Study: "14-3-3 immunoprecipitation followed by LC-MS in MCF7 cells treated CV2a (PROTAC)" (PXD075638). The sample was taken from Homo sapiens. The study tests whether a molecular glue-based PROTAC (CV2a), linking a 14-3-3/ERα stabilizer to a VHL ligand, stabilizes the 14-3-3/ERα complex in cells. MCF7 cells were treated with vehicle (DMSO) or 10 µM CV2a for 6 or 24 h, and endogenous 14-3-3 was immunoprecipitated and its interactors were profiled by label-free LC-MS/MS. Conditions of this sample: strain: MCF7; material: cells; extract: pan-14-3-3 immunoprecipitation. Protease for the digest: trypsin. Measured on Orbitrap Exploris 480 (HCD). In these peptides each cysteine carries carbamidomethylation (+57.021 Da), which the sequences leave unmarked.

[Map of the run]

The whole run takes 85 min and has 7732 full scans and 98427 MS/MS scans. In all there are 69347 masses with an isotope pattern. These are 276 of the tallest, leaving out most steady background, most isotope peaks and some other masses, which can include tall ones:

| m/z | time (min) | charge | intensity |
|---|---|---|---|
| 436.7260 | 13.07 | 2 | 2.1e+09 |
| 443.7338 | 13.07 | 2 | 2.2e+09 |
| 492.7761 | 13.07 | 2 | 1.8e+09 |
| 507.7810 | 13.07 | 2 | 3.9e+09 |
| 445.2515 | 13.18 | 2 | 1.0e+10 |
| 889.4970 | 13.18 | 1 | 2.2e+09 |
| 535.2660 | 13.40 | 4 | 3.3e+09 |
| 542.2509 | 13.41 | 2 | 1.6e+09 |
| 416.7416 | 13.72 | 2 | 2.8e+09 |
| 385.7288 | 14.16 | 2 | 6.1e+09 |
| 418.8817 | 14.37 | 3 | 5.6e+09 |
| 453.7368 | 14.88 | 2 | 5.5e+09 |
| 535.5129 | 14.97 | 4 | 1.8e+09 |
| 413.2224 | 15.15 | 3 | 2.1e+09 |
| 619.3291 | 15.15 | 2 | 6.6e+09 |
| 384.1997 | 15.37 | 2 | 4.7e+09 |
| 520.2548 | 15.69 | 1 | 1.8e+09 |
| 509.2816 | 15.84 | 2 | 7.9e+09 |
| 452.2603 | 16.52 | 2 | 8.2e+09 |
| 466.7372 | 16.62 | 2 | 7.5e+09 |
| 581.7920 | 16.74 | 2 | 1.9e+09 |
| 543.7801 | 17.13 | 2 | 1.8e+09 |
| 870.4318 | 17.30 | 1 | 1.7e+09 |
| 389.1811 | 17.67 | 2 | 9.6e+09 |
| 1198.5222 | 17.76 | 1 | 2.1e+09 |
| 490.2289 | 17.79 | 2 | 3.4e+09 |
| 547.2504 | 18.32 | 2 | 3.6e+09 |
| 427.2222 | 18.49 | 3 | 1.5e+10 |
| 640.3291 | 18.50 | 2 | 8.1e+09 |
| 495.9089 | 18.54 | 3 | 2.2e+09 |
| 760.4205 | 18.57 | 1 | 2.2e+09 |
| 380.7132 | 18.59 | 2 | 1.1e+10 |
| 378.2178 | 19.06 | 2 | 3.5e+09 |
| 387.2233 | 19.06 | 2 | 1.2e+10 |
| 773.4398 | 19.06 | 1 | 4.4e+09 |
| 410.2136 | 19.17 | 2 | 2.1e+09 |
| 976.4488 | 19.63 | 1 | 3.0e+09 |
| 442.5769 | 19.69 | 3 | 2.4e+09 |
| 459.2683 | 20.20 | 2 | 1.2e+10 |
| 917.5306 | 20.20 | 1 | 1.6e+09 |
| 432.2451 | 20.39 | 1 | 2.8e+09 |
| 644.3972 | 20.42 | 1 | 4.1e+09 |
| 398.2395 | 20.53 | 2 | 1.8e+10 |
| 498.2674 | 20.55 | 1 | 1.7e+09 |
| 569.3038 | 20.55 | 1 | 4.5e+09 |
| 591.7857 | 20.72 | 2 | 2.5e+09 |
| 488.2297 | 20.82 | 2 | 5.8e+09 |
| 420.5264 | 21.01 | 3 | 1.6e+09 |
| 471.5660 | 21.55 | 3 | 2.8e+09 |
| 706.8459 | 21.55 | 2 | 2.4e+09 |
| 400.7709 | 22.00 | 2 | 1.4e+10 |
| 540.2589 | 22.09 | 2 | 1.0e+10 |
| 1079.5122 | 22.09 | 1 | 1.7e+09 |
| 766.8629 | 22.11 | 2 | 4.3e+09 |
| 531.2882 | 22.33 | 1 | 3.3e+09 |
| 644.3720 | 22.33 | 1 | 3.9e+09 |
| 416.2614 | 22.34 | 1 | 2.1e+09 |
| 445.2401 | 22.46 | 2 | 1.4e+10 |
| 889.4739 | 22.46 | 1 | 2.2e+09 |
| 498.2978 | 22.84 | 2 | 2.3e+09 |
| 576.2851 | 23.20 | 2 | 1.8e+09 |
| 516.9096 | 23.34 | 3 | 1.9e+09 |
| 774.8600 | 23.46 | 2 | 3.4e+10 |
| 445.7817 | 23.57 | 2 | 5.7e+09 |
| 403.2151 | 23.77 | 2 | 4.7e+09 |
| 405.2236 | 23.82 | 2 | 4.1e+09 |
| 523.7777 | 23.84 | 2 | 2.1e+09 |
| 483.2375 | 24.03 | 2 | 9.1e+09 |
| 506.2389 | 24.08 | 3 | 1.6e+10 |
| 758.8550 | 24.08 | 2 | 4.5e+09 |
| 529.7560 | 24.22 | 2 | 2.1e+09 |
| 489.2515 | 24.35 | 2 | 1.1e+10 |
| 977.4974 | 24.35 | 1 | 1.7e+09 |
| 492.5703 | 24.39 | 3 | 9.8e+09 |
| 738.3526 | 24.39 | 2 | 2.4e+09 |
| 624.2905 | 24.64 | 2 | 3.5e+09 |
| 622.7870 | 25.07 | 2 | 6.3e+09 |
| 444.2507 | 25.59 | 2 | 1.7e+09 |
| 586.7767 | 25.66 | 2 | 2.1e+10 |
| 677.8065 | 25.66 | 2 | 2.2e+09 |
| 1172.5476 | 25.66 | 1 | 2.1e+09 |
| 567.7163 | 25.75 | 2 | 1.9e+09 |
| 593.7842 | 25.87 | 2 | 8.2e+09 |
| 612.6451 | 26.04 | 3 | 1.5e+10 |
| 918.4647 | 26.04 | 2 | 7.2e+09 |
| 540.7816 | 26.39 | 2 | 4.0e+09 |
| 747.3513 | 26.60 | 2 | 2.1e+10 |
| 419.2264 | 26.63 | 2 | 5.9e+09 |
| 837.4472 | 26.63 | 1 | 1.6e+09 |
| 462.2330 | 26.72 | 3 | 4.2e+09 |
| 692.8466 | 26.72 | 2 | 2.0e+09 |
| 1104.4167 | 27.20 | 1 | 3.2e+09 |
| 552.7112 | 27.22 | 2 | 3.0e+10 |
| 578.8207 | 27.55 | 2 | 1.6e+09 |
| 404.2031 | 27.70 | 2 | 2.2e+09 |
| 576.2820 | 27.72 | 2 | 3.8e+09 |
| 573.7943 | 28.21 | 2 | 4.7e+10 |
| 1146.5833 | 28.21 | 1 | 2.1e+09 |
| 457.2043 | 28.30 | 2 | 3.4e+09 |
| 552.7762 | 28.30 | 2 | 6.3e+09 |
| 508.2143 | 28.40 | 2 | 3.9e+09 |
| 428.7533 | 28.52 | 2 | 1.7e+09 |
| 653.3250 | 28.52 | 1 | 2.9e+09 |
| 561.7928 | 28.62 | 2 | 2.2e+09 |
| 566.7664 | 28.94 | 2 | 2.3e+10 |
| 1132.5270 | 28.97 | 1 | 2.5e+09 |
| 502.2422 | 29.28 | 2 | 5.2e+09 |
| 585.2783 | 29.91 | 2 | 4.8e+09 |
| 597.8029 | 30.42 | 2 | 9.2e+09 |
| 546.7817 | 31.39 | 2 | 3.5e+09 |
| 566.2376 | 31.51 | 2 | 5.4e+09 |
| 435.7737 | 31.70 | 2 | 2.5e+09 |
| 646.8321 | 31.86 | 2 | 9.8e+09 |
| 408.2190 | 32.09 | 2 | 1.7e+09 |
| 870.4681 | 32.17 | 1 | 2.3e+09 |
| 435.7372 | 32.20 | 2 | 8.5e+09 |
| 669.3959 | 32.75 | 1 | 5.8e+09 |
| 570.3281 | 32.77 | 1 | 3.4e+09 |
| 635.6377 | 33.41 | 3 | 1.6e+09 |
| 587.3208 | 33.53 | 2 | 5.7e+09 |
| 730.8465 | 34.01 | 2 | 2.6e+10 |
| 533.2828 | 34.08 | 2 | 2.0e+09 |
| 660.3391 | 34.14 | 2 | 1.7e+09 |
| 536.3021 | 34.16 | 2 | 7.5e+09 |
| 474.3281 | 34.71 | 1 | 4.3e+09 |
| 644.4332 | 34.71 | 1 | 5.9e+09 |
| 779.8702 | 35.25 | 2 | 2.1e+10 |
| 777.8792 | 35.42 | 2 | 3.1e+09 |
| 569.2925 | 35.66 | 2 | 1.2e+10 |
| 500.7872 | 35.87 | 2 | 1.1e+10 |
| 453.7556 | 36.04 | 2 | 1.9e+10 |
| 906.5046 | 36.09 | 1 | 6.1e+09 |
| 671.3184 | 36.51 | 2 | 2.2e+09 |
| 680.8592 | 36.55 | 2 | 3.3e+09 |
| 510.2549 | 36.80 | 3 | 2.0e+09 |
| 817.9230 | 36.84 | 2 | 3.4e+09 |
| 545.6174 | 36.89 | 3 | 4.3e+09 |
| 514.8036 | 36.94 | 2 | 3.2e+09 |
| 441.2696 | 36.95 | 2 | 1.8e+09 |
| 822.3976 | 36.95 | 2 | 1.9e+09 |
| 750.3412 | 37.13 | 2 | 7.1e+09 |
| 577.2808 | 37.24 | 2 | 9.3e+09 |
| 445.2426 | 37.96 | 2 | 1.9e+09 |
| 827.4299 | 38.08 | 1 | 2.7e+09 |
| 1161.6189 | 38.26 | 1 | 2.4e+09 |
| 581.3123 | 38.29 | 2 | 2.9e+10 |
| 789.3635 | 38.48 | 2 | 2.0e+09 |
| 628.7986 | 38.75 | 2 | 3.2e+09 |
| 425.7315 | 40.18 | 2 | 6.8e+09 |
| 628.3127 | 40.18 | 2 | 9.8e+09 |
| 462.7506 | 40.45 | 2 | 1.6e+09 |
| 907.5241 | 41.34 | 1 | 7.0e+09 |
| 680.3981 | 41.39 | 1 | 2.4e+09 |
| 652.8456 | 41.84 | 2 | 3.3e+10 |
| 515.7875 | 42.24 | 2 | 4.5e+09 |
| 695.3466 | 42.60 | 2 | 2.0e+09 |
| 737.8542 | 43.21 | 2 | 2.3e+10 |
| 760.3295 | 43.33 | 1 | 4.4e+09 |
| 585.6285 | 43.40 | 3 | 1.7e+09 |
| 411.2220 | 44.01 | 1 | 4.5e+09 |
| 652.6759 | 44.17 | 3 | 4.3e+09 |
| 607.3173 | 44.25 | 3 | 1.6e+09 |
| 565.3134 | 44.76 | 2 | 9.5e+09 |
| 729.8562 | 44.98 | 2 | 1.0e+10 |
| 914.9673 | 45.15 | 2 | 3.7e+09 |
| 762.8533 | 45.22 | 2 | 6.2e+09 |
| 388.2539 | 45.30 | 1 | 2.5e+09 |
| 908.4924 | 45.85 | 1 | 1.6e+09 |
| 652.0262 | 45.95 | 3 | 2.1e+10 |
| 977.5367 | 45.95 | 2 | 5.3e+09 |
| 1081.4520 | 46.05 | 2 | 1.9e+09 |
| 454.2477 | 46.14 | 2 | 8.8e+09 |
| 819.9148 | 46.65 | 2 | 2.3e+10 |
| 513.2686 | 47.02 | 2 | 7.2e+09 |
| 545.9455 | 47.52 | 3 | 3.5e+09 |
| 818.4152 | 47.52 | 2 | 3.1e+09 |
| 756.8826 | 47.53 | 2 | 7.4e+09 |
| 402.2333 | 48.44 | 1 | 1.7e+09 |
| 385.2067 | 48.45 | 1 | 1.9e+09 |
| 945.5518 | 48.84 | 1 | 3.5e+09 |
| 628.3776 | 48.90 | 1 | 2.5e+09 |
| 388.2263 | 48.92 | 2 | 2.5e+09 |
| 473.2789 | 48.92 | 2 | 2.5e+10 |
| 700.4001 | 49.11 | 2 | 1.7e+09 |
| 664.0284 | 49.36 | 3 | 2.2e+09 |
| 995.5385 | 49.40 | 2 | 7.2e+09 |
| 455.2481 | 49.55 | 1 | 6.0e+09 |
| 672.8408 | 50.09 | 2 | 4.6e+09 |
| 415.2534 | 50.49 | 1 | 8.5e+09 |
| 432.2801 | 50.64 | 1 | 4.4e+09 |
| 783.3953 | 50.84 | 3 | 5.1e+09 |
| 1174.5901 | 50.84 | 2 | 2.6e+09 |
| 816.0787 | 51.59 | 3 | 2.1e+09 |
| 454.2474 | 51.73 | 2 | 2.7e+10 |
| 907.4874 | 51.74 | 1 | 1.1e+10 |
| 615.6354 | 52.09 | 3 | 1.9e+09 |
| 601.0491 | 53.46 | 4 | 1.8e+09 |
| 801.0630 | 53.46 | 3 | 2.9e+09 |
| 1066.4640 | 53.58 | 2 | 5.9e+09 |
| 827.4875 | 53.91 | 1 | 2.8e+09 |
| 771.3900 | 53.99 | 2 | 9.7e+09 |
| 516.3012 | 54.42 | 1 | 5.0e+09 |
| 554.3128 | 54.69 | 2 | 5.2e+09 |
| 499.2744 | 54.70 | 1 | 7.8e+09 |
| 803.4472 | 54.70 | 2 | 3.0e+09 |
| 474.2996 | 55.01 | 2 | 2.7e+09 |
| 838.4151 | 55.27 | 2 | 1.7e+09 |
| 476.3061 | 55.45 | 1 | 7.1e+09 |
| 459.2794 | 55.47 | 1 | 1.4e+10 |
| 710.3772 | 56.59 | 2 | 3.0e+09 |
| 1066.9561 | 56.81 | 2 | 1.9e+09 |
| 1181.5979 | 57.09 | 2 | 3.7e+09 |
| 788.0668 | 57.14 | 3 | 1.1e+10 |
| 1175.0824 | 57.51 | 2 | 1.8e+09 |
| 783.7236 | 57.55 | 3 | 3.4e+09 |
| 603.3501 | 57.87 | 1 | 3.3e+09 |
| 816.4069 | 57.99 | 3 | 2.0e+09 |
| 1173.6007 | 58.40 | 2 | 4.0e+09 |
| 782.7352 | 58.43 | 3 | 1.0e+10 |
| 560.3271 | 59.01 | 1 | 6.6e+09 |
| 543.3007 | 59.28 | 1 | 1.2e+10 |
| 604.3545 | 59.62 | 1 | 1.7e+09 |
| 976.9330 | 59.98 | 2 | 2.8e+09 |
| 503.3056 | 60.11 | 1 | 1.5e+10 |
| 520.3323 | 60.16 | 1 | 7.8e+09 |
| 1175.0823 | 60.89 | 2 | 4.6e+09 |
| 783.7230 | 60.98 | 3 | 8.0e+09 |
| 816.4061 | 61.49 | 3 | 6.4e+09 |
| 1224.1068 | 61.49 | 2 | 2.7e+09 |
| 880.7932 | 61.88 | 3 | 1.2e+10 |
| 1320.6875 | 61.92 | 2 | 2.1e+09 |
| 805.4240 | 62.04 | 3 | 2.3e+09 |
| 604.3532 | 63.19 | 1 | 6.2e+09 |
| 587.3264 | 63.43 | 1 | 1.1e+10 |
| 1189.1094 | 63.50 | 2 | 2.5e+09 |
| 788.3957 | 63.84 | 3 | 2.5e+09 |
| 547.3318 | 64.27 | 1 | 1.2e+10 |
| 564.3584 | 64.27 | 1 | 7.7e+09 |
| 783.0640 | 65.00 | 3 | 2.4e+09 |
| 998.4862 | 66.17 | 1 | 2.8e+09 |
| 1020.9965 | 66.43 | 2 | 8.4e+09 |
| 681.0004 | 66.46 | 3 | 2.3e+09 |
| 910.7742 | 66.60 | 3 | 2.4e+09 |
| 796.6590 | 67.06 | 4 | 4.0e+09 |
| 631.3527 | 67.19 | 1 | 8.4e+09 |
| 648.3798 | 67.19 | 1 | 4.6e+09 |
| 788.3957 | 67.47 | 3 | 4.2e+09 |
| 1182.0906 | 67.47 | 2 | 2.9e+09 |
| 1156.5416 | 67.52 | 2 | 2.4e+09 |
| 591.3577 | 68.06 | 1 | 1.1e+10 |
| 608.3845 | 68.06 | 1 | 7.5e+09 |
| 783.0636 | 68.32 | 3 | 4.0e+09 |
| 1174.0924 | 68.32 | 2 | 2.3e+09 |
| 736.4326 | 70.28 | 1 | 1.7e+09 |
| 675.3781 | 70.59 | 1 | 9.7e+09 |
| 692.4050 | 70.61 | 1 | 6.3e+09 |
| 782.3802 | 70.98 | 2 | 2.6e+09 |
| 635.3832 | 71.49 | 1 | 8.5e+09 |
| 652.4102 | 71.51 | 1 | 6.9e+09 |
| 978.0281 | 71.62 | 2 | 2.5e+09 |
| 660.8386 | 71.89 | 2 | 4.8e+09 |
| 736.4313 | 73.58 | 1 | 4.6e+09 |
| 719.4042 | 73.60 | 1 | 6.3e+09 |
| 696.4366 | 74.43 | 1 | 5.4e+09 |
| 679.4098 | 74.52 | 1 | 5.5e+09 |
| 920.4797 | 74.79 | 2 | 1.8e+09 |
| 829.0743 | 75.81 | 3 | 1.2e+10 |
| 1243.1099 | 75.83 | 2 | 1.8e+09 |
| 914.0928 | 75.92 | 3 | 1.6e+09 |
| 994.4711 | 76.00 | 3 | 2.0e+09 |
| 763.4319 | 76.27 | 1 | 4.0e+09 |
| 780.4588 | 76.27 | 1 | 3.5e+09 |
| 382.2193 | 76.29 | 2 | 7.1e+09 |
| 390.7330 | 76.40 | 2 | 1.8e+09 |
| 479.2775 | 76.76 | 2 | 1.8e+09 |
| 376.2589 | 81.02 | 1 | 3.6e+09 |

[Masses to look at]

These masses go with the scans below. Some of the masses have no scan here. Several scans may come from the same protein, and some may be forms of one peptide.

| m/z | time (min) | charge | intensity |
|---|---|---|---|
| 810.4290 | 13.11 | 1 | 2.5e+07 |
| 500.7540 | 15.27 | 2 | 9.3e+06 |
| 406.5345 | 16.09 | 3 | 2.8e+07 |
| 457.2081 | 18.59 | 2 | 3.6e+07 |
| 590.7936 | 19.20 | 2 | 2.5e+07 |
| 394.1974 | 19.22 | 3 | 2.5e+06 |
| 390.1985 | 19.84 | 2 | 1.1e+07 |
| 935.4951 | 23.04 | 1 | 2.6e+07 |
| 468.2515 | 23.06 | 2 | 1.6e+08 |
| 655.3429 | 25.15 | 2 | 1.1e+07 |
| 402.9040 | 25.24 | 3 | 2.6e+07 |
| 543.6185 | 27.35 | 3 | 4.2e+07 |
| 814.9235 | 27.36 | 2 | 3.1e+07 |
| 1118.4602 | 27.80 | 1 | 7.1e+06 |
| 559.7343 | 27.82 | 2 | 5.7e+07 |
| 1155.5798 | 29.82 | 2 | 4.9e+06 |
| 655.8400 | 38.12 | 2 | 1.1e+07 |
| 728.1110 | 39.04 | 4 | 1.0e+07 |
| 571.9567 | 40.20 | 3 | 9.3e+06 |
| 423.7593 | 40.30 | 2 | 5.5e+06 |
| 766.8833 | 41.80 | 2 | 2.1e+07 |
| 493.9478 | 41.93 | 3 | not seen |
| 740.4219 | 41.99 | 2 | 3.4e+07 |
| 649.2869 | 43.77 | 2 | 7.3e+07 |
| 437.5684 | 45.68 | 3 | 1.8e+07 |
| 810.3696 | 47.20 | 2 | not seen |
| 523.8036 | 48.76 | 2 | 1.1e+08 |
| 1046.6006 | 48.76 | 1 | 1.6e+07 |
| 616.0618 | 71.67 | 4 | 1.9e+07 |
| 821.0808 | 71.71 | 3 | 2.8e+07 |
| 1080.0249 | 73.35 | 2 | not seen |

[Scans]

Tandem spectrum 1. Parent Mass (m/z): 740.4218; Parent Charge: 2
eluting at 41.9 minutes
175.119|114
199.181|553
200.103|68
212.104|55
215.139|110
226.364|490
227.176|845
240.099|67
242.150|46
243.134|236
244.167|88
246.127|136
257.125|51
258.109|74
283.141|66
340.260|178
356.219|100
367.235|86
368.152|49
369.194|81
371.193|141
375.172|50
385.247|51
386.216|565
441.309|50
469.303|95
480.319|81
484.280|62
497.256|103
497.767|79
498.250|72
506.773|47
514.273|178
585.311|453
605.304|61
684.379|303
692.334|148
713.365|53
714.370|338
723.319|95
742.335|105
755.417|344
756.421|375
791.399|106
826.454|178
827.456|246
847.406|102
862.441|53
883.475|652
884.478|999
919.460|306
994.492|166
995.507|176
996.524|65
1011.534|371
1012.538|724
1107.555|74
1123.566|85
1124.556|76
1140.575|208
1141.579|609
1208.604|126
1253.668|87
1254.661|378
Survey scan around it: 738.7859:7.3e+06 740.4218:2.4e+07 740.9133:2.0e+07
Candidate: LLLEQGAAVAQPNR - very likely
Fragment annotation: 227.176 b2; 883.475 y9; 386.216 y3; 199.181 a2; 585.311 y5; 1011.534 y10; 755.417 y7; 684.379 y6; 243.134 int(LE); 1140.575 y11; 340.260 b3; 514.273 y4; 826.454 y8; 371.193 int(LEQ); 175.119 y1; 215.139 int(LE-CO); 356.219 int(LLE); 469.303 b4; 1253.668 y12; 258.109 int(EQ); 200.103 int(AQ); 240.099 int(EQ-H2O); 484.280 int(LLEQ); 212.104 int(PN); 257.125 int(QGA); 441.309 a4; 242.150 int(AAV)
Further peaks fit a co-eluting peptide: EFDGIGAVSGGGATSR [z=2] - 605.304 y7; 692.334 y8; 791.399 y9; 862.441 y10; 919.460 y11

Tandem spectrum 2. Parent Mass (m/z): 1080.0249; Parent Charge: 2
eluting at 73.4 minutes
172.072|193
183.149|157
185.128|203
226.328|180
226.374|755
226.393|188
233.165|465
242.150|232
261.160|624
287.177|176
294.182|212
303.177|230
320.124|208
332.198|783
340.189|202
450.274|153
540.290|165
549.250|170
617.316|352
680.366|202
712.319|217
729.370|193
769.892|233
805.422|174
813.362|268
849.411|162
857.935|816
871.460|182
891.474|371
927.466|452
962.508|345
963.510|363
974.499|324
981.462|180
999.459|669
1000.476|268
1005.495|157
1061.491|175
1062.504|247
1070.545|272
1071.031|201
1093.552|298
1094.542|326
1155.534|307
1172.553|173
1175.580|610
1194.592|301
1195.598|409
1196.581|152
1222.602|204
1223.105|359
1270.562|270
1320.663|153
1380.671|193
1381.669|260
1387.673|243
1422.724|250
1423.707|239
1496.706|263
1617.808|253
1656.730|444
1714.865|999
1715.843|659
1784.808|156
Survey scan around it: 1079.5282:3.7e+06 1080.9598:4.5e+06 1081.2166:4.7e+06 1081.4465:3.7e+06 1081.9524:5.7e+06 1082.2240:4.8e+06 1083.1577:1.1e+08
Candidate: FLIQCDWTMAGQQQGVFK isolated at M+2 - near certain
Fragment annotation: 261.160 b2; 233.165 a2; 1195.598 y11 iso1; 891.474 y8; 963.510 y9 iso1; 962.508 y9; 1194.592 y11; 1093.552 y10; 1381.669 y12 iso1; 294.182 y2; 1380.671 y12; 1005.495 y17++; 450.274 y4

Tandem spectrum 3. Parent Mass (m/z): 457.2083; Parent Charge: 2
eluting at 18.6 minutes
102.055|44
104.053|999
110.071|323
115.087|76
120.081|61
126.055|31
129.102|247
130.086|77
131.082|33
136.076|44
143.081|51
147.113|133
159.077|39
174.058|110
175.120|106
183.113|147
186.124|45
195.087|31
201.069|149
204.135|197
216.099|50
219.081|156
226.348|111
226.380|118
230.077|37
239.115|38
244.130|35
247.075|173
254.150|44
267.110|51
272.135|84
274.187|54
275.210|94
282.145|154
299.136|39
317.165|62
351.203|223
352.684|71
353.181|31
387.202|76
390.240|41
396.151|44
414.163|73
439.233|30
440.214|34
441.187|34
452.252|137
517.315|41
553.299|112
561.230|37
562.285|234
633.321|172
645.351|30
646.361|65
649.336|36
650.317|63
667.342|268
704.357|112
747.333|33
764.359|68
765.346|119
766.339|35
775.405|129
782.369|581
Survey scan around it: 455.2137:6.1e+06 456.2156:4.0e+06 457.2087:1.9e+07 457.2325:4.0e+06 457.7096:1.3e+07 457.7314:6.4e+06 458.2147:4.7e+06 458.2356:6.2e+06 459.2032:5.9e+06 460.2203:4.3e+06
Candidate: MDNTTFGK - near certain
Fragment annotation: 104.053 imm. M; 782.369 y7; 667.342 y6; 129.102 y1-H2O; 351.203 y3; 204.135 y2; 247.075 b2; 219.081 a2; 452.252 y4; 147.113 y1; 765.346 y7-NH3; 553.299 y5; 130.086 y1-NH3; 764.359 y7-H2O; 650.317 y6-NH3; 120.081 imm. F; 216.099 int(NT); 186.124 y2-H2O; 230.077 int(DN); 649.336 y6-H2O

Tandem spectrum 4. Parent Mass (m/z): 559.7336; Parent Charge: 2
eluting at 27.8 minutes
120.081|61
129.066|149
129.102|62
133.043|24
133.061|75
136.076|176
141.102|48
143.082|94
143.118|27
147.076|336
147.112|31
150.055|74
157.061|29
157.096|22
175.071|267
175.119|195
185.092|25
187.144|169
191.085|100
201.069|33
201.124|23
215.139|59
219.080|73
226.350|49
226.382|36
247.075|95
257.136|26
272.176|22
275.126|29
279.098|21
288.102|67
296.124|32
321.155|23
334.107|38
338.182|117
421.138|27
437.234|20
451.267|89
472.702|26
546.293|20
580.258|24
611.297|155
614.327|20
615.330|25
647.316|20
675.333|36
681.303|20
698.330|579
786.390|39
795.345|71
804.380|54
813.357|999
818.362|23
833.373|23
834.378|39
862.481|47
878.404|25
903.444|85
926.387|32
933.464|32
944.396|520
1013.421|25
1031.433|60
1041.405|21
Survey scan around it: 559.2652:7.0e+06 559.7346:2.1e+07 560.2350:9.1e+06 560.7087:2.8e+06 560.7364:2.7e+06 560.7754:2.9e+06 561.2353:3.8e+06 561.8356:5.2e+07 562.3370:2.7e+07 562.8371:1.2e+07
Candidate: SSMDSCLYR - near certain
Fragment annotation: 813.357 y6; 698.330 y5; 944.396 y7; 147.076 a2; 175.071 b2; 175.119 y1; 136.076 imm. Y; 611.297 y4; 338.182 y2; 191.085 int(SM-CO); 247.075 int(MD); 451.267 y3; 219.080 int(SM); 795.345 y6-H2O; 288.102 b3-H2O; 1031.433 y8; 334.107 int(SMD); 201.069 int(SM-H2O); 926.387 y7-H2O; 157.061 b2-H2O; 421.138 b4; 472.702 y7++; 1013.421 y8-H2O; 133.043 imm. C(cam); 321.155 y2-NH3; 681.303 y5-NH3

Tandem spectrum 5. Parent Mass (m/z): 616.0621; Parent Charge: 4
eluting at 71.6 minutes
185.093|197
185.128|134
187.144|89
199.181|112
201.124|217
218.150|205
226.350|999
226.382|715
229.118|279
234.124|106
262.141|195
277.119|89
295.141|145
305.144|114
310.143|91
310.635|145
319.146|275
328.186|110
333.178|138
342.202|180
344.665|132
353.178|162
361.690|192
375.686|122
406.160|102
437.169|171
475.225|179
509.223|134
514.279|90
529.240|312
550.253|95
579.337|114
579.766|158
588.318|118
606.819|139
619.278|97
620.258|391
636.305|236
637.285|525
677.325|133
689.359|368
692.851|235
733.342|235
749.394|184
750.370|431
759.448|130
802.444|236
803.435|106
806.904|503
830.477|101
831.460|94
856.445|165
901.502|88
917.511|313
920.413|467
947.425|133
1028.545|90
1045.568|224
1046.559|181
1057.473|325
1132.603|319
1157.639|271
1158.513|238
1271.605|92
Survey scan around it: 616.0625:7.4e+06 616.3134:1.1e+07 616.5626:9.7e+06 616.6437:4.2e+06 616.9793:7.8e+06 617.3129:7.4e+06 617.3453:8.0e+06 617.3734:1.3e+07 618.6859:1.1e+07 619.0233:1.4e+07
Candidate: QGHWQIVDLLLTHGADVNMADK - near certain
Fragment annotation: 637.285 b5; 806.904 y15++; 920.413 y9; 750.370 b6; 620.258 b5-NH3; 1057.473 y10; 529.240 y10++; 229.118 int(DL); 319.146 b5++; 1158.513 y11; 636.305 y12++; 692.851 y13++; 733.342 b6-NH3; 201.124 int(DL-CO); 262.141 y2; 749.394 y14++; 342.202 int(DLL); 856.445 y16++; 579.766 y11++; 310.635 b5-NH3++; 333.178 y3; 509.223 b4; 677.325 y6; 947.425 b8-NH3; 375.686 b6++; 328.186 int(IVD); 619.278 b5-H2O; 1271.605 y12; 310.143 b5-H2O++

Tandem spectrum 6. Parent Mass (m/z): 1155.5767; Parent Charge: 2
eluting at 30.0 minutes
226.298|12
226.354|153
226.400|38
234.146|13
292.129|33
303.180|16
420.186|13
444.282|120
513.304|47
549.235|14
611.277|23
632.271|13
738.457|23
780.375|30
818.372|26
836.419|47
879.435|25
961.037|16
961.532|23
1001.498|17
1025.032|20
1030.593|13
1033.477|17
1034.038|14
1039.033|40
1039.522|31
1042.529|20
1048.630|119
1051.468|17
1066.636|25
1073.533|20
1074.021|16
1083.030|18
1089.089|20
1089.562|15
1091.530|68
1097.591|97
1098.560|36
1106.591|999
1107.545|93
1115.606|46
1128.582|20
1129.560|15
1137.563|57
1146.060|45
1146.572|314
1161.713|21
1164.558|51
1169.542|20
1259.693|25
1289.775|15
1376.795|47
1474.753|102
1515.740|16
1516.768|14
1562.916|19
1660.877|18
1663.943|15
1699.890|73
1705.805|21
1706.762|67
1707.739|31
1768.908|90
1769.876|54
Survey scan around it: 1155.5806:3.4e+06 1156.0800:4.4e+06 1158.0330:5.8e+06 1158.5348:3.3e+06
Candidate: YQQETSVSQLPGRPKS[Phospho]PLSK - near certain
Fragment annotation: 1106.591 parent-H3PO4++; 1146.572 parent-H2O++; 444.282 y4; 1048.630 y10-H3PO4; 1474.753 b13; 1768.908 b16-H3PO4; 1699.890 b15; 1164.558 b10; 513.304 y5-H3PO4; 1376.795 y13-H3PO4; 836.419 y7; 292.129 b2; 818.372 b7-H2O; 1259.693 y11; 611.277 y5; 738.457 y7-H3PO4; 961.532 y18-H3PO4++ iso1; 1161.713 y11-H3PO4; 1128.582 y10-H2O; 1073.533 b19-H2O++; 1562.916 y15-H3PO4; 1660.877 y15; 1033.477 b9-H2O; 1001.498 y18-NH3++; 1051.468 b9; 961.037 y18-H3PO4++; 1074.021 b19-NH3++; 1289.775 y12-H3PO4; 1663.943 y16-H3PO4; 1129.560 y10-NH3; 549.235 b4; 420.186 b3; 632.271 b5-H2O; 234.146 y2

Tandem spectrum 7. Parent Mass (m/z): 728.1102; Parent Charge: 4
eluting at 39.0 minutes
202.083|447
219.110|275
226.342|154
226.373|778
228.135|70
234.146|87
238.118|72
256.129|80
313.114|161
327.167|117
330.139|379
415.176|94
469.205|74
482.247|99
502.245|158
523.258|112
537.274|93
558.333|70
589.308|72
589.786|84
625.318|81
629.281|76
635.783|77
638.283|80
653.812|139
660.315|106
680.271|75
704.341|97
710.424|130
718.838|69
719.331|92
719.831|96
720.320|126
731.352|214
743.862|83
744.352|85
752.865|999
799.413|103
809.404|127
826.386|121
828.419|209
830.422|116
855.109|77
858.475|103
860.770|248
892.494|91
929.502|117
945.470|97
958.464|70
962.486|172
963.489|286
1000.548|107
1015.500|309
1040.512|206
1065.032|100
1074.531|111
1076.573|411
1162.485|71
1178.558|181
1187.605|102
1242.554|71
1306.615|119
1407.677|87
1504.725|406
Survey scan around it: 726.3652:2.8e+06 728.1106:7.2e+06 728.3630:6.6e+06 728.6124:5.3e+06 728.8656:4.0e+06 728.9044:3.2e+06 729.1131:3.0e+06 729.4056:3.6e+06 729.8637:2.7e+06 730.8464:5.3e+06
Candidate: SNQPSPAVHSSTVIPTGAYGQVAHSMASK - near certain
Fragment annotation: 752.865 y15++; 202.083 b2; 1504.725 y15; 330.139 b3; 1015.500 y10; 860.770 y26+++; 731.352 y7; 828.419 y25+++; 1040.512 b21++; 1178.558 y11; 313.114 b3-NH3; 502.245 y15+++; 653.812 y13++; 809.404 y16++; 1306.615 y13; 327.167 int(PTGA); 830.422 y8; 523.258 y5; 660.315 y6; 799.413 y24+++; 1065.032 y21++; 704.341 y14++; 234.146 y2; 1407.677 y14; 744.352 y15-NH3++; 589.786 y11++; 743.862 y15-H2O++; 256.129 int(SPA); 589.308 int(PSPAVH); 238.118 int(SPA-H2O); 228.135 int(QV)

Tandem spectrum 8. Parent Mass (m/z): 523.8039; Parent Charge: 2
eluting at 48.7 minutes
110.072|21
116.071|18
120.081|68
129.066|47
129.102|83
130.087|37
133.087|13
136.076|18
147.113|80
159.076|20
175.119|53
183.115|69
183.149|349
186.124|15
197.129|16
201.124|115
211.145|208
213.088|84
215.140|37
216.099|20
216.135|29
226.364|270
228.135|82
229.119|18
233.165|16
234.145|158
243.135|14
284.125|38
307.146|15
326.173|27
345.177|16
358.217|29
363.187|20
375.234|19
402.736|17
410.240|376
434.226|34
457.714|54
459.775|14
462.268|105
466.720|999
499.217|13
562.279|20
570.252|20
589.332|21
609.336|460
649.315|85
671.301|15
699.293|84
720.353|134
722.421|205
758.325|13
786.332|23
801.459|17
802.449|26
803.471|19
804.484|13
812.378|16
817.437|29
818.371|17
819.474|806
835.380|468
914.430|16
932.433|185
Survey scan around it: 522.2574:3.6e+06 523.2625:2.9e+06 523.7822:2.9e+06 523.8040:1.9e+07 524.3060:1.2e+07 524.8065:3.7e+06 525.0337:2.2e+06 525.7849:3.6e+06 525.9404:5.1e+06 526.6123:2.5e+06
Candidate: GAVPLFSTVR - near certain
Fragment annotation: 819.474 y7; 609.336 y5; 410.240 y7++; 722.421 y6; 462.268 y4; 228.135 b3; 120.081 imm. F; 175.119 y1; 129.066 b2; 802.449 y7-NH3; 375.234 y3; 801.459 y7-H2O; 459.775 y8++

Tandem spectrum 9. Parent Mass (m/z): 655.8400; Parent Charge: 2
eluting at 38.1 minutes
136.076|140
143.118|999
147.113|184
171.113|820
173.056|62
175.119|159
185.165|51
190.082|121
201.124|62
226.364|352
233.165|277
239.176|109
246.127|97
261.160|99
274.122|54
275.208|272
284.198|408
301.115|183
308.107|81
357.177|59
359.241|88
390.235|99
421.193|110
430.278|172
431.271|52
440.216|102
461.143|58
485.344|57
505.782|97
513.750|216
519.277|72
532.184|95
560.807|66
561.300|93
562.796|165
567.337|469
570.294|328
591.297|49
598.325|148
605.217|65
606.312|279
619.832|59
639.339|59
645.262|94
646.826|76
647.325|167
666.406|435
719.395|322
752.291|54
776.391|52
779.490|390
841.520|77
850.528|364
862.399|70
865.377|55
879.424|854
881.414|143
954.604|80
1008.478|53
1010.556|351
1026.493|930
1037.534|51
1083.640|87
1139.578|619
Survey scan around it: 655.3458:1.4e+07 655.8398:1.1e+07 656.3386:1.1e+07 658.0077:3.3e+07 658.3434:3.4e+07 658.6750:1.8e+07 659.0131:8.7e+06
Candidate: N[Deamidated]GQCALVHAALR - near certain
Fragment annotation: 567.337 y5; 666.406 y6; 284.198 int(ALV); 779.490 y7; 850.528 y8; 1010.556 y9; 301.115 b3; 430.278 y4; 647.325 parent-NH3++; 175.119 y1; 598.325 y11++; 505.782 y9++; 532.184 b5; 645.262 b6; 561.300 y10-NH3++; 359.241 y3; 646.826 parent-H2O++; 173.056 b2; 461.143 b4

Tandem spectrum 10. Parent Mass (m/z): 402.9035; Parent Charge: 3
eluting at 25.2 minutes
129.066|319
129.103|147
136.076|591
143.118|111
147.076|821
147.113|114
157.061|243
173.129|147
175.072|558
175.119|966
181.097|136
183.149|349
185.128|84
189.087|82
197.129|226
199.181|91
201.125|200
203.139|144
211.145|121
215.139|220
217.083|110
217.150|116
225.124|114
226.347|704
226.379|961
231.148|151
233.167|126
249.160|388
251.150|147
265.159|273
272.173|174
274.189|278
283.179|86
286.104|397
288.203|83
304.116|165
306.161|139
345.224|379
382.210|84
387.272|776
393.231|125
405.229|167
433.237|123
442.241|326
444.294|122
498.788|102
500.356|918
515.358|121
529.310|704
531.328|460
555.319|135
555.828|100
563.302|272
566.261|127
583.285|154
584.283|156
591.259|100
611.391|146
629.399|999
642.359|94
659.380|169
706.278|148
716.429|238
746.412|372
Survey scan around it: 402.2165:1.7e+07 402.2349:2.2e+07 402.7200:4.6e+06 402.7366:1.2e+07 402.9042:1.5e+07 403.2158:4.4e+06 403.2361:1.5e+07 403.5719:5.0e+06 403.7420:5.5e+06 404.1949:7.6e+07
Candidate: PLLHSQSVGLR - near certain
Fragment annotation: 175.119 y1; 531.328 y5; 345.224 y3; 746.412 y7; 183.149 a2; 442.241 y8++; 659.380 y6; 231.148 b4++; 555.319 y10++; 433.237 y8-H2O++; 444.294 y4; 211.145 b2; 498.788 y9++; 642.359 y6-NH3; 382.210 b7++; 288.203 y2

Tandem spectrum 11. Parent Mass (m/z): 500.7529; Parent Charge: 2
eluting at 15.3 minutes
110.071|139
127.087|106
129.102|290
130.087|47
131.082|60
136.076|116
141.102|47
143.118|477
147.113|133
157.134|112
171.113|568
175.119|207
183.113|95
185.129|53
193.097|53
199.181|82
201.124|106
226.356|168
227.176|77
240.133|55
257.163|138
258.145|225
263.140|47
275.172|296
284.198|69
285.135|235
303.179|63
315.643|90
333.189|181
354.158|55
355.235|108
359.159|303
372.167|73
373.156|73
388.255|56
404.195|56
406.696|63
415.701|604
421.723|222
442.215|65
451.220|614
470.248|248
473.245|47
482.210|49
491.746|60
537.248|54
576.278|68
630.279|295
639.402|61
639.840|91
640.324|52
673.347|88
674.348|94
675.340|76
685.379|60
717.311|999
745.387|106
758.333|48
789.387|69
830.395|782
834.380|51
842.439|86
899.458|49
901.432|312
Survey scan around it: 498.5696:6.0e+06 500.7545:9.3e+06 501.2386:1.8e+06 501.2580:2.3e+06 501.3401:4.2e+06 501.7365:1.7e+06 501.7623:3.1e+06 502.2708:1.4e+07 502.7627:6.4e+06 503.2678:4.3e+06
Candidate: VALSCHGTR - near certain
Fragment annotation: 717.311 y6; 830.395 y7; 451.220 y8++; 415.701 y7++; 171.113 b2; 143.118 a2; 901.432 y8; 359.159 y6++; 630.279 y5; 470.248 y4; 175.119 y1; 333.189 y3; 110.071 imm. H; 157.134 int(AL-CO); 201.124 int(LS); 183.113 int(LS-H2O); 315.643 y5++; 284.198 b3; 442.215 y8-H2O++; 406.696 y7-H2O++; 491.746 parent-H2O++; 185.129 int(AL)

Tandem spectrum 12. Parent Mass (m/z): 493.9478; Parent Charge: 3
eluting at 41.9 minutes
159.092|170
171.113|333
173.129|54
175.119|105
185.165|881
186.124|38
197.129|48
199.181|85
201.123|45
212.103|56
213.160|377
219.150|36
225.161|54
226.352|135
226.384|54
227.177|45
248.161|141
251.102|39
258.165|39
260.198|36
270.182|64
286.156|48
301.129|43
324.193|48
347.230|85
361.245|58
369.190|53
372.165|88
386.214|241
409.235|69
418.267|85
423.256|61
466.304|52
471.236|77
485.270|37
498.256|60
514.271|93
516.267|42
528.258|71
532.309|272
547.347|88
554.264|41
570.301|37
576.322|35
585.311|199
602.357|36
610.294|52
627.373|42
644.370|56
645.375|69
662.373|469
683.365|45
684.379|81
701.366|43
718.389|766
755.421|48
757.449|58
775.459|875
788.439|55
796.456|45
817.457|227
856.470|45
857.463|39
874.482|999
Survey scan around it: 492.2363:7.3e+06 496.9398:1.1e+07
Same neutral mass as scan 1, at another charge and at about the same time. Shared peaks include scan 1's b2, y1, y3, y4, y5, y6 and y7.
Candidate: LLLEQGAAVAQPNR - very likely
Fragment annotation: 386.214 y3; 585.311 y5; 175.119 y1; 514.271 y4; 199.181 a2; 684.379 y6; 369.190 y3-NH3; 755.421 y7; 227.177 b2; 796.456 b8

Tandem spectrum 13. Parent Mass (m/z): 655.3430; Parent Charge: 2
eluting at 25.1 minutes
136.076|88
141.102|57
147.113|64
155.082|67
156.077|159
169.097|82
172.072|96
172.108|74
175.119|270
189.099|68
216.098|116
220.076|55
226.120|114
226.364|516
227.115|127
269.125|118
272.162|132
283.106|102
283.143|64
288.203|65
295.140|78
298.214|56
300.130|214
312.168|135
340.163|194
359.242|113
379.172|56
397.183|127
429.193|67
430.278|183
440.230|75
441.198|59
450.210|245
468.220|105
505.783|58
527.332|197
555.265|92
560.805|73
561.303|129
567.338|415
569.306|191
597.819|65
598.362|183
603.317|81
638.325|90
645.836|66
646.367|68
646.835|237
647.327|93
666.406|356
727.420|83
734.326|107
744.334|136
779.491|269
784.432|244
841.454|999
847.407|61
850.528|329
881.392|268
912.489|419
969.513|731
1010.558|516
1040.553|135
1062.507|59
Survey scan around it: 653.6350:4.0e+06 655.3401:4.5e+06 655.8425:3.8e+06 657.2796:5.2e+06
Candidate: GGGPAGAGGEAPAALR isolated at M+1 - likely / NGQCALVHAALR - long shot
Fragment annotation (best match): 841.454 y9; 969.513 y11; 912.489 y10; 175.119 y1; 450.210 b7-H2O; 784.432 y8; 527.332 y5; 340.163 b5; 569.306 y13++; 430.278 y4; 598.362 y6; 312.168 a5; 1040.553 y12; 397.183 b6; 269.125 b4; 226.120 int(GPA); 359.242 y3; 468.220 b7; 172.072 b3; 169.097 int(PA); 155.082 int(GP); 645.836 parent-H2O++; 597.819 y14++; 288.203 y2; 283.143 int(GGPA); 141.102 int(PA-CO); 379.172 b6-H2O

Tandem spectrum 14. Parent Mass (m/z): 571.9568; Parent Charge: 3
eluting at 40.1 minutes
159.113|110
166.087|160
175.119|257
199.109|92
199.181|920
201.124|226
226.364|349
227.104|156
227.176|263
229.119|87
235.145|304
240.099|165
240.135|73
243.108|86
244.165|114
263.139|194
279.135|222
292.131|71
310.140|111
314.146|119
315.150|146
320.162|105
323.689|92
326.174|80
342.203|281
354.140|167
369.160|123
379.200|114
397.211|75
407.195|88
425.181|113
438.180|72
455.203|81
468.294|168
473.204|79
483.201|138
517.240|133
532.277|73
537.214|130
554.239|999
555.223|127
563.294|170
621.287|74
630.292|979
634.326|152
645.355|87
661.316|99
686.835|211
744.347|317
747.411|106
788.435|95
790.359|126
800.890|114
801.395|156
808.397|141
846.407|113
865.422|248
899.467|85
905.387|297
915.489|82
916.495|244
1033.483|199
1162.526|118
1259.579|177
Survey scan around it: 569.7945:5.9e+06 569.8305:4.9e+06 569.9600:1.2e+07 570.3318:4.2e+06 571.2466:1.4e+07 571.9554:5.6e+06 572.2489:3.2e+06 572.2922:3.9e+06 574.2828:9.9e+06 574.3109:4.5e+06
Candidate: LLDLPEKDEEEVER - near certain
Fragment annotation: 630.292 y10++; 199.181 a2; 744.347 y12++; 905.387 y7; 342.203 b3; 227.176 b2; 175.119 y1; 686.835 y11++; 1033.483 y8; 1259.579 y10; 801.395 y13++ iso1; 517.240 y8++; 790.359 y6; 1162.526 y9; 800.890 y13++; 661.316 y5; 326.174 int(DLP); 621.287 y10-H2O++; 532.277 y4

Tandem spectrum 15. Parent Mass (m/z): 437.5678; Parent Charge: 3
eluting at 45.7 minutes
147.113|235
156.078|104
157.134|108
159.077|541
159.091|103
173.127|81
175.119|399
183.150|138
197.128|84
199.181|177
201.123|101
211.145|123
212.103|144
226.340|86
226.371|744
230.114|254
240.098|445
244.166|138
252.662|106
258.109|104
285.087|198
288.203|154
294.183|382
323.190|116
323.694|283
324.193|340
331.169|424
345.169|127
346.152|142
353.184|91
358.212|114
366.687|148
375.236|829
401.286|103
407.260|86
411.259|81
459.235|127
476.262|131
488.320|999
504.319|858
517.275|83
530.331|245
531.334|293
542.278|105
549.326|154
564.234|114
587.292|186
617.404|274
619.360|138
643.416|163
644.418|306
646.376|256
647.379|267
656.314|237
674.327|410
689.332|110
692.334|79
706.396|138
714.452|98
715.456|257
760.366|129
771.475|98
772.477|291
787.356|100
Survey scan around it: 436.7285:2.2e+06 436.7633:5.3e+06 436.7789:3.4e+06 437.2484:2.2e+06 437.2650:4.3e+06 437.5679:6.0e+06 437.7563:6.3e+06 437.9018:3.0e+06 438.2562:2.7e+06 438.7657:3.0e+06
Candidate: EPHLQSMLSLR - near certain
Fragment annotation: 488.320 y4; 375.236 y3; 674.327 b6-H2O; 175.119 y1; 587.292 b5-H2O; 288.203 y2; 346.152 b3-H2O; 619.360 y5; 706.396 y6; 476.262 int(PHLQ); 459.235 b4-H2O; 358.212 y3-NH3; 692.334 b6

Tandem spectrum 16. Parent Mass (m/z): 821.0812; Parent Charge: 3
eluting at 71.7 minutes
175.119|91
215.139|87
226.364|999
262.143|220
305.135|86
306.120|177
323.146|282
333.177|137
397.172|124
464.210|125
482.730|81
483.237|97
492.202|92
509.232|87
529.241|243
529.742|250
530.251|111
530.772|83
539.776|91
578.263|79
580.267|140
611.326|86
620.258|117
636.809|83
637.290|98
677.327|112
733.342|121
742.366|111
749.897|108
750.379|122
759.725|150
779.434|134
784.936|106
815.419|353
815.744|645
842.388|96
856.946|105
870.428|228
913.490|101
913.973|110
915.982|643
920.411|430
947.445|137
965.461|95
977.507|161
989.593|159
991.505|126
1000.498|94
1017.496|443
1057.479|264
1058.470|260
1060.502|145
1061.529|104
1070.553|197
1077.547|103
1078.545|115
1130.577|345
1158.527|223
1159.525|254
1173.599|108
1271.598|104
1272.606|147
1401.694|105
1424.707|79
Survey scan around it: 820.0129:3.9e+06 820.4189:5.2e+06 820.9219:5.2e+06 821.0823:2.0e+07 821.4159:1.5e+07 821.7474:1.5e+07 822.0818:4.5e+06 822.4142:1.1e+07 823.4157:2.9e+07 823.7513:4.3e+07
The same neutral mass as scan 5, at another charge and at about the same time. Shared peaks include that scan's y2, y3, y6, y9, y10, y10++, y11 and y12.
Candidate: QGHWQIVDLLLTHGADVNMADK - near certain
Fragment annotation: 920.411 y9; 815.419 parent-NH3+++; 323.146 b3; 1057.479 y10; 1159.525 y11 iso1; 529.742 y10++ iso1; 529.241 y10++; 1158.527 y11; 262.143 y2; 306.120 b3-NH3; 1272.606 y12 iso1; 1060.502 b9-NH3; 333.177 y3; 947.445 b8-NH3; 464.210 y4; 750.379 b6; 733.342 b6-NH3; 620.258 b5-NH3; 1078.545 b9 iso1; 677.327 y6; 1173.599 b10-NH3; 1271.598 y12; 1061.529 y19-NH3++; 1077.547 b9; 637.290 b5; 492.202 b4-NH3; 509.232 b4; 305.135 b3-H2O; 530.772 b9-NH3++; 482.730 b8++; 578.263 y5

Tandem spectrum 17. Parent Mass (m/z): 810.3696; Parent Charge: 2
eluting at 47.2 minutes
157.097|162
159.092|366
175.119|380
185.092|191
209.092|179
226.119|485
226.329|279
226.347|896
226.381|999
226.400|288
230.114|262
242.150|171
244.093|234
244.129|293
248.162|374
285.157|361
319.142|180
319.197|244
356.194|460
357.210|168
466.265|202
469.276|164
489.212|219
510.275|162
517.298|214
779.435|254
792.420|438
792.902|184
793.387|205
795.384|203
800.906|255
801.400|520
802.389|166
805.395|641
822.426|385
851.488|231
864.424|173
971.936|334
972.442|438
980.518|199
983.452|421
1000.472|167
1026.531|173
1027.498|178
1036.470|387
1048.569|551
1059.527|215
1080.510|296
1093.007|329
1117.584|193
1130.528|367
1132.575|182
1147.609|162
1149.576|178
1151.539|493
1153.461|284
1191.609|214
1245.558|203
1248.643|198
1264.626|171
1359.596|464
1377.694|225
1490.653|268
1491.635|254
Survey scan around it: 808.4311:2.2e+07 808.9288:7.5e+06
Candidate: KMNDFGMAEEFATK isolated at M+1 - near certain
Fragment annotation: 1359.596 y12; 983.452 y9; 248.162 y2; 1130.528 y10; 1153.461 b10; 1490.653 y13; 319.197 y3; 489.212 b4; 795.384 y7; 1245.558 y11; 466.265 y4

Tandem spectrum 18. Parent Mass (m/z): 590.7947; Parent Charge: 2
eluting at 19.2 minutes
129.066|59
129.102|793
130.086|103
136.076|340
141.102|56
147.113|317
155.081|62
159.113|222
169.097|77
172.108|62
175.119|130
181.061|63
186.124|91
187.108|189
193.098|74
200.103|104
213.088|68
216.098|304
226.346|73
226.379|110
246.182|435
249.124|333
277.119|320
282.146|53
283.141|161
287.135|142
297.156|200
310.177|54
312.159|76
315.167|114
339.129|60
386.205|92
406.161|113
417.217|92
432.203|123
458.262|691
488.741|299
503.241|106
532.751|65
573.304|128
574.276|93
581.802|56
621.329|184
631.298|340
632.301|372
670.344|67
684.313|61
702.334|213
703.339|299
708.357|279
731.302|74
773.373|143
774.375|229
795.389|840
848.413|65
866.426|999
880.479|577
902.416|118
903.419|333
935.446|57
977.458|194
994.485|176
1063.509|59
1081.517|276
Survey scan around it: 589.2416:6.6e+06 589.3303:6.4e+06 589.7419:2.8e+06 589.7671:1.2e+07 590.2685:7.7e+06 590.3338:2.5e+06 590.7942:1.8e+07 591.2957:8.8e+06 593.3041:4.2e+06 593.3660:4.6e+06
Candidate: VSQASSYPDVK - near certain
Fragment annotation: 866.426 y8; 795.389 y7; 129.102 y1-H2O; 458.262 y4; 246.182 y2; 136.076 imm. Y; 147.113 y1; 216.098 int(SQ); 488.741 y9-H2O++; 708.357 y6; 1081.517 y10; 159.113 a2; 297.156 b3-H2O; 977.458 y9-NH3; 187.108 b2; 621.329 y5; 994.485 y9; 287.135 int(SQA); 315.167 b3; 200.103 int(QA); 130.086 y1-NH3; 386.205 b4; 169.097 b2-H2O; 213.088 int(PD); 532.751 y10-NH3++; 848.413 y8-H2O; 172.108 int(QA-CO); 1063.509 y10-H2O
Further peaks fit a co-eluting peptide: FEEAAGAAPCR [z=2] - 175.119 y1; 277.119 b2; 406.161 b3; 432.203 y3; 503.241 y4; 574.276 y5; 631.298 y6; 702.334 y7; 773.373 y8; 902.416 y9

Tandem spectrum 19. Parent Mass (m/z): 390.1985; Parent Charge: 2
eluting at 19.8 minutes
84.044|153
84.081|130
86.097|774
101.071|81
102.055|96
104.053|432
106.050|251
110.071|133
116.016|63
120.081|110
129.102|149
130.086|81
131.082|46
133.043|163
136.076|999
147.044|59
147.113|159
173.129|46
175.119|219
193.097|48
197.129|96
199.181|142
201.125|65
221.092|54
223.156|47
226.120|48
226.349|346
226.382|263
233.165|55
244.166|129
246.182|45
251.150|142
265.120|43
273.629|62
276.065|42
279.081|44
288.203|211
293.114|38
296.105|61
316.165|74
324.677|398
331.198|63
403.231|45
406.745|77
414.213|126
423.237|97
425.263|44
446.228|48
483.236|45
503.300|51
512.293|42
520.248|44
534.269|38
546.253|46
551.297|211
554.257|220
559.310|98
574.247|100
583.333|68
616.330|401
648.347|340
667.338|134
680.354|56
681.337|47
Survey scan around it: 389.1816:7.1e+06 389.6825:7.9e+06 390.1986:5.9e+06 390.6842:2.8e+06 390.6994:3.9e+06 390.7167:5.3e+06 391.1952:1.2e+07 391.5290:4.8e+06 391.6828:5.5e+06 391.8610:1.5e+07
Candidate: YGLDSPK - very likely
Fragment annotation: 136.076 imm. Y; 86.097 imm. L/I; 616.330 y6; 147.113 y1; 129.102 y1-H2O; 84.081 imm. K-NH3; 244.166 y2; 559.310 y5; 130.086 y1-NH3; 316.165 b3-H2O; 331.198 y3; 221.092 b2; 446.228 y4; 193.097 a2

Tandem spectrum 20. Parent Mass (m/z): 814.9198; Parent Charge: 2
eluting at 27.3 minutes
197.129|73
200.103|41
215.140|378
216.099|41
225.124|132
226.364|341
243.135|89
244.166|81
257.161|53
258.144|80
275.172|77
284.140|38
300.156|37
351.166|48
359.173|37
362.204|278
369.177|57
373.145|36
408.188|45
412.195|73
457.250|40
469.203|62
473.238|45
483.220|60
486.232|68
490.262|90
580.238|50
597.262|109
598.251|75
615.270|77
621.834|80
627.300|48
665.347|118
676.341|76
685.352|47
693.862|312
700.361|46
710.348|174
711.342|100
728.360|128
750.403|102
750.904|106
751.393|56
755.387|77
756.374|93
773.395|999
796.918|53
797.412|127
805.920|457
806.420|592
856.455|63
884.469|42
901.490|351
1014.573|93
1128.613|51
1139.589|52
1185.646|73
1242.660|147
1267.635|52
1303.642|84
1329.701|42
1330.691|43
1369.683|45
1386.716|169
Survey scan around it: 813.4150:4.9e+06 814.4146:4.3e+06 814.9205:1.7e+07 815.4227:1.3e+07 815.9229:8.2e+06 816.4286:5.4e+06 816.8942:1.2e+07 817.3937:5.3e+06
Candidate: ELGSGGNIKPWQSQK - near certain
Fragment annotation: 773.395 y6; 806.420 parent-NH3++; 805.920 parent-H2O++; 215.140 a2; 901.490 y7; 693.862 y13++; 362.204 y3; 710.348 b8-H2O; 1386.716 y13; 1242.660 y11; 225.124 b2-H2O; 728.360 b8; 665.347 y12++; 597.262 b7-H2O; 750.904 y14++ iso1; 750.403 y14++; 756.374 y6-NH3; 1014.573 y8; 490.262 y4; 243.135 b2; 621.834 y11++; 258.144 y2-NH3; 275.172 y2; 615.270 b7; 755.387 y6-H2O; 676.341 y5; 598.251 b7-NH3; 1185.646 y10; 856.455 b9; 483.220 b6-H2O; 369.177 b4-H2O; 257.161 y2-H2O; 1267.635 b12; 1139.589 b11; 1128.613 y9; 685.352 y13-NH3++; 700.361 a8; 1369.683 y13-NH3; 473.238 y4-NH3; 884.469 y7-NH3; 1329.701 y12; 216.099 int(QS); 284.140 int(PW); 300.156 b3

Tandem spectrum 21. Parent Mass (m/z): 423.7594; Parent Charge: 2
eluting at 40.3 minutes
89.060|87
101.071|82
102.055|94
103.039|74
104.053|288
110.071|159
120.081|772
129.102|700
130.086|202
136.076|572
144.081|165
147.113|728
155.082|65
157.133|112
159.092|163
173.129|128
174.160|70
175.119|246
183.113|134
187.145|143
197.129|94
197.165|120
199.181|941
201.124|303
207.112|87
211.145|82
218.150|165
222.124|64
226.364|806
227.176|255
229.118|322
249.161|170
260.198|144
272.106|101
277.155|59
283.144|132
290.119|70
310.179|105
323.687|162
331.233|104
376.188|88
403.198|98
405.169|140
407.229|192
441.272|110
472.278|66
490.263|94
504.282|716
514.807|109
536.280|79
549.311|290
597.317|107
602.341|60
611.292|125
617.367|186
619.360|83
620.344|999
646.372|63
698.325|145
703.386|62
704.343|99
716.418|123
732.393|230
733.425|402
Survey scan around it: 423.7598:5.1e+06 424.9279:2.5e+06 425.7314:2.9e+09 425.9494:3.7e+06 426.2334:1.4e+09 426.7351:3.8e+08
Candidate: LLASMLAK - near certain
Fragment annotation: 620.344 y6; 199.181 a2; 147.113 y1; 129.102 y1-H2O; 733.425 y7; 201.124 y2-NH3; 549.311 y5; 104.053 imm. M; 227.176 b2; 130.086 y1-NH3; 218.150 y2; 331.233 y3; 272.106 int(ASM-H2O); 290.119 int(ASM); 602.341 y6-H2O

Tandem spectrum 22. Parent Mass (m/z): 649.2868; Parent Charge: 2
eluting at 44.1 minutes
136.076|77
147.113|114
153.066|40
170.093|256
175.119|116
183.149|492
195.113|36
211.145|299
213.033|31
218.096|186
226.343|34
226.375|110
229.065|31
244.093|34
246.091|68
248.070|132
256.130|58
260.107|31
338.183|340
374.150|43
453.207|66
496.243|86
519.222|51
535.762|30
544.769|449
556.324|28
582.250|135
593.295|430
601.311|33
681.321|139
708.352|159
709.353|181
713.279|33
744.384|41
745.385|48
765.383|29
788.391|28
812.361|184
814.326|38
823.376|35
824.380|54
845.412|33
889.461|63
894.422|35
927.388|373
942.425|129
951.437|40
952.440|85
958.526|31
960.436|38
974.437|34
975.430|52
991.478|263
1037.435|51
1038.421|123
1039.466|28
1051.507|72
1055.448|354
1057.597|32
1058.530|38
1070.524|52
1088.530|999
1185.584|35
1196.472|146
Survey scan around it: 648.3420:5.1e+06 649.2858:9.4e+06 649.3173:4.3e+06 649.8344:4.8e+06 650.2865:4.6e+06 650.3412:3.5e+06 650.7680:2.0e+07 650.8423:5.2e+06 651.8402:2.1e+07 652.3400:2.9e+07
Candidate: SCVQDPMASFR - very likely
Fragment annotation: 708.352 y6; 248.070 b2; 175.119 y1; 951.437 y8; 823.376 y7

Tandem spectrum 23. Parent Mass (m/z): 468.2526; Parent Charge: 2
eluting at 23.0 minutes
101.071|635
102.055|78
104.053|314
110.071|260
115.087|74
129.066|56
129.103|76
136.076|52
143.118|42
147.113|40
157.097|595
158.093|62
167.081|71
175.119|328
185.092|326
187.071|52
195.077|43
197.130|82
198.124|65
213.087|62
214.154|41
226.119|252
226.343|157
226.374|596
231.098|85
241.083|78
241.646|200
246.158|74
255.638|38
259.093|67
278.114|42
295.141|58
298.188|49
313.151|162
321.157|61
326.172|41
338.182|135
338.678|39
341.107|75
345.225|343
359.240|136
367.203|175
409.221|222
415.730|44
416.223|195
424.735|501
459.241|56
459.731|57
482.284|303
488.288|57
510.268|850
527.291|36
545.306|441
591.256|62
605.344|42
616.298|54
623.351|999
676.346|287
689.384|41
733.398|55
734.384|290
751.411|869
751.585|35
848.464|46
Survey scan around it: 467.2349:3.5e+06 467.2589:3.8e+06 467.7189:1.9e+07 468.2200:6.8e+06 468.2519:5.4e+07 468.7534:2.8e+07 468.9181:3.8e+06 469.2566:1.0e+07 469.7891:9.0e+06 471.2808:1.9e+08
Candidate: SPQLTAYR - near certain
Fragment annotation: 623.351 y5; 751.411 y6; 510.268 y4; 101.071 imm. Q; 157.097 a2; 424.735 y7++; 175.119 y1; 185.092 b2; 734.384 y6-NH3; 226.119 int(PQ); 409.221 y3; 416.223 y7-NH3++; 367.203 y6-H2O++; 313.151 b3; 338.182 y2; 167.081 b2-H2O; 198.124 int(PQ-CO); 158.093 y1-NH3; 321.157 y2-NH3; 295.141 b3-H2O; 733.398 y6-H2O; 136.076 imm. Y; 848.464 y7; 415.730 y7-H2O++; 605.344 y5-H2O; 255.638 y4++

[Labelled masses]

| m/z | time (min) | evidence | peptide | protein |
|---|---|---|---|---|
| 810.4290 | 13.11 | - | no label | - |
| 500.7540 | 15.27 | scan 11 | VALSCHGTR | TANC2 |
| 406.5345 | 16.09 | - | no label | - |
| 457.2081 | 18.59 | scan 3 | MDNTTFGK | TANC2 |
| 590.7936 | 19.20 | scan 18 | VSQASSYPDVK | TANC2 |
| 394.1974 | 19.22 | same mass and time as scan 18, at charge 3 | VSQASSYPDVK | TANC2 |
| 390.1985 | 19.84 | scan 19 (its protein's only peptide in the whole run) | YGLDSPK | RNF130 (rests on one peptide) |
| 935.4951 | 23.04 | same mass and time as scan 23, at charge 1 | SPQLTAYR | TANC2 |
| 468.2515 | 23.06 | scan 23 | SPQLTAYR | TANC2 |
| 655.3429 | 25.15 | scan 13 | GGGPAGAGGEAPAALR isolated at M+1 (uncertain) | - |
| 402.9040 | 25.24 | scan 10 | PLLHSQSVGLR | TANC2 |
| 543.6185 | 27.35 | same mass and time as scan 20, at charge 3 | ELGSGGNIKPWQSQK | TANC2 |
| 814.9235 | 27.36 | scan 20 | ELGSGGNIKPWQSQK | TANC2 |
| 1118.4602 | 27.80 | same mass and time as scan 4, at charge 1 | SSMDSCLYR | TANC2 |
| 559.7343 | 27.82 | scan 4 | SSMDSCLYR | TANC2 |
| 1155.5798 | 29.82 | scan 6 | YQQETSVSQLPGRPKS[Phospho]PLSK | TANC2 |
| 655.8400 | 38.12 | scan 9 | N[Deamidated]GQCALVHAALR | TANC2 |
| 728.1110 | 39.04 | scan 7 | SNQPSPAVHSSTVIPTGAYGQVAHSMASK | TANC2 |
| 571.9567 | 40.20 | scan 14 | LLDLPEKDEEEVER | TANC2 |
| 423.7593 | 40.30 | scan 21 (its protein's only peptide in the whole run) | LLASMLAK | PRPSAP1 (rests on one peptide) |
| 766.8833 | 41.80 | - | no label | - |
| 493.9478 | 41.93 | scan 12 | LLLEQGAAVAQPNR | TANC2 |
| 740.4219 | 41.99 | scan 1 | LLLEQGAAVAQPNR | TANC2 |
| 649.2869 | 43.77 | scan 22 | SCVQDPMASFR | TANC2 |
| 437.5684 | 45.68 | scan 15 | EPHLQSMLSLR | TANC2 |
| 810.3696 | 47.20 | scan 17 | KMNDFGMAEEFATK isolated at M+1 | TANC2 |
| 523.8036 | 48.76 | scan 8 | GAVPLFSTVR | TANC2 |
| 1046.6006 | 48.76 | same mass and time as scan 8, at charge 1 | GAVPLFSTVR | TANC2 |
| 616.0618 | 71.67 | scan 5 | QGHWQIVDLLLTHGADVNMADK | TANC2 |
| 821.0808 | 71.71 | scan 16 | QGHWQIVDLLLTHGADVNMADK | TANC2 |
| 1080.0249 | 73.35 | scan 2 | FLIQCDWTMAGQQQGVFK isolated at M+2 | TANC2 |

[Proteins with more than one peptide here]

- Scans 1, 2, 3, 4, 5, 6, 7, 8, 9, 10, 11, 12, 14, 15, 16, 17, 18, 20, 22 and 23: 18 peptides of Protein TANC2 (TANC2, Q9HCD6). These scans cover residues 204-227, 384-392, 482-489, 495-516, 634-641, 950-961, 969-986, 1010-1023, 1052-1065, 1067-1098, 1303-1316, 1564-1583, 1615-1643, 1771-1781 and 1938-1948 of its 1990 residues.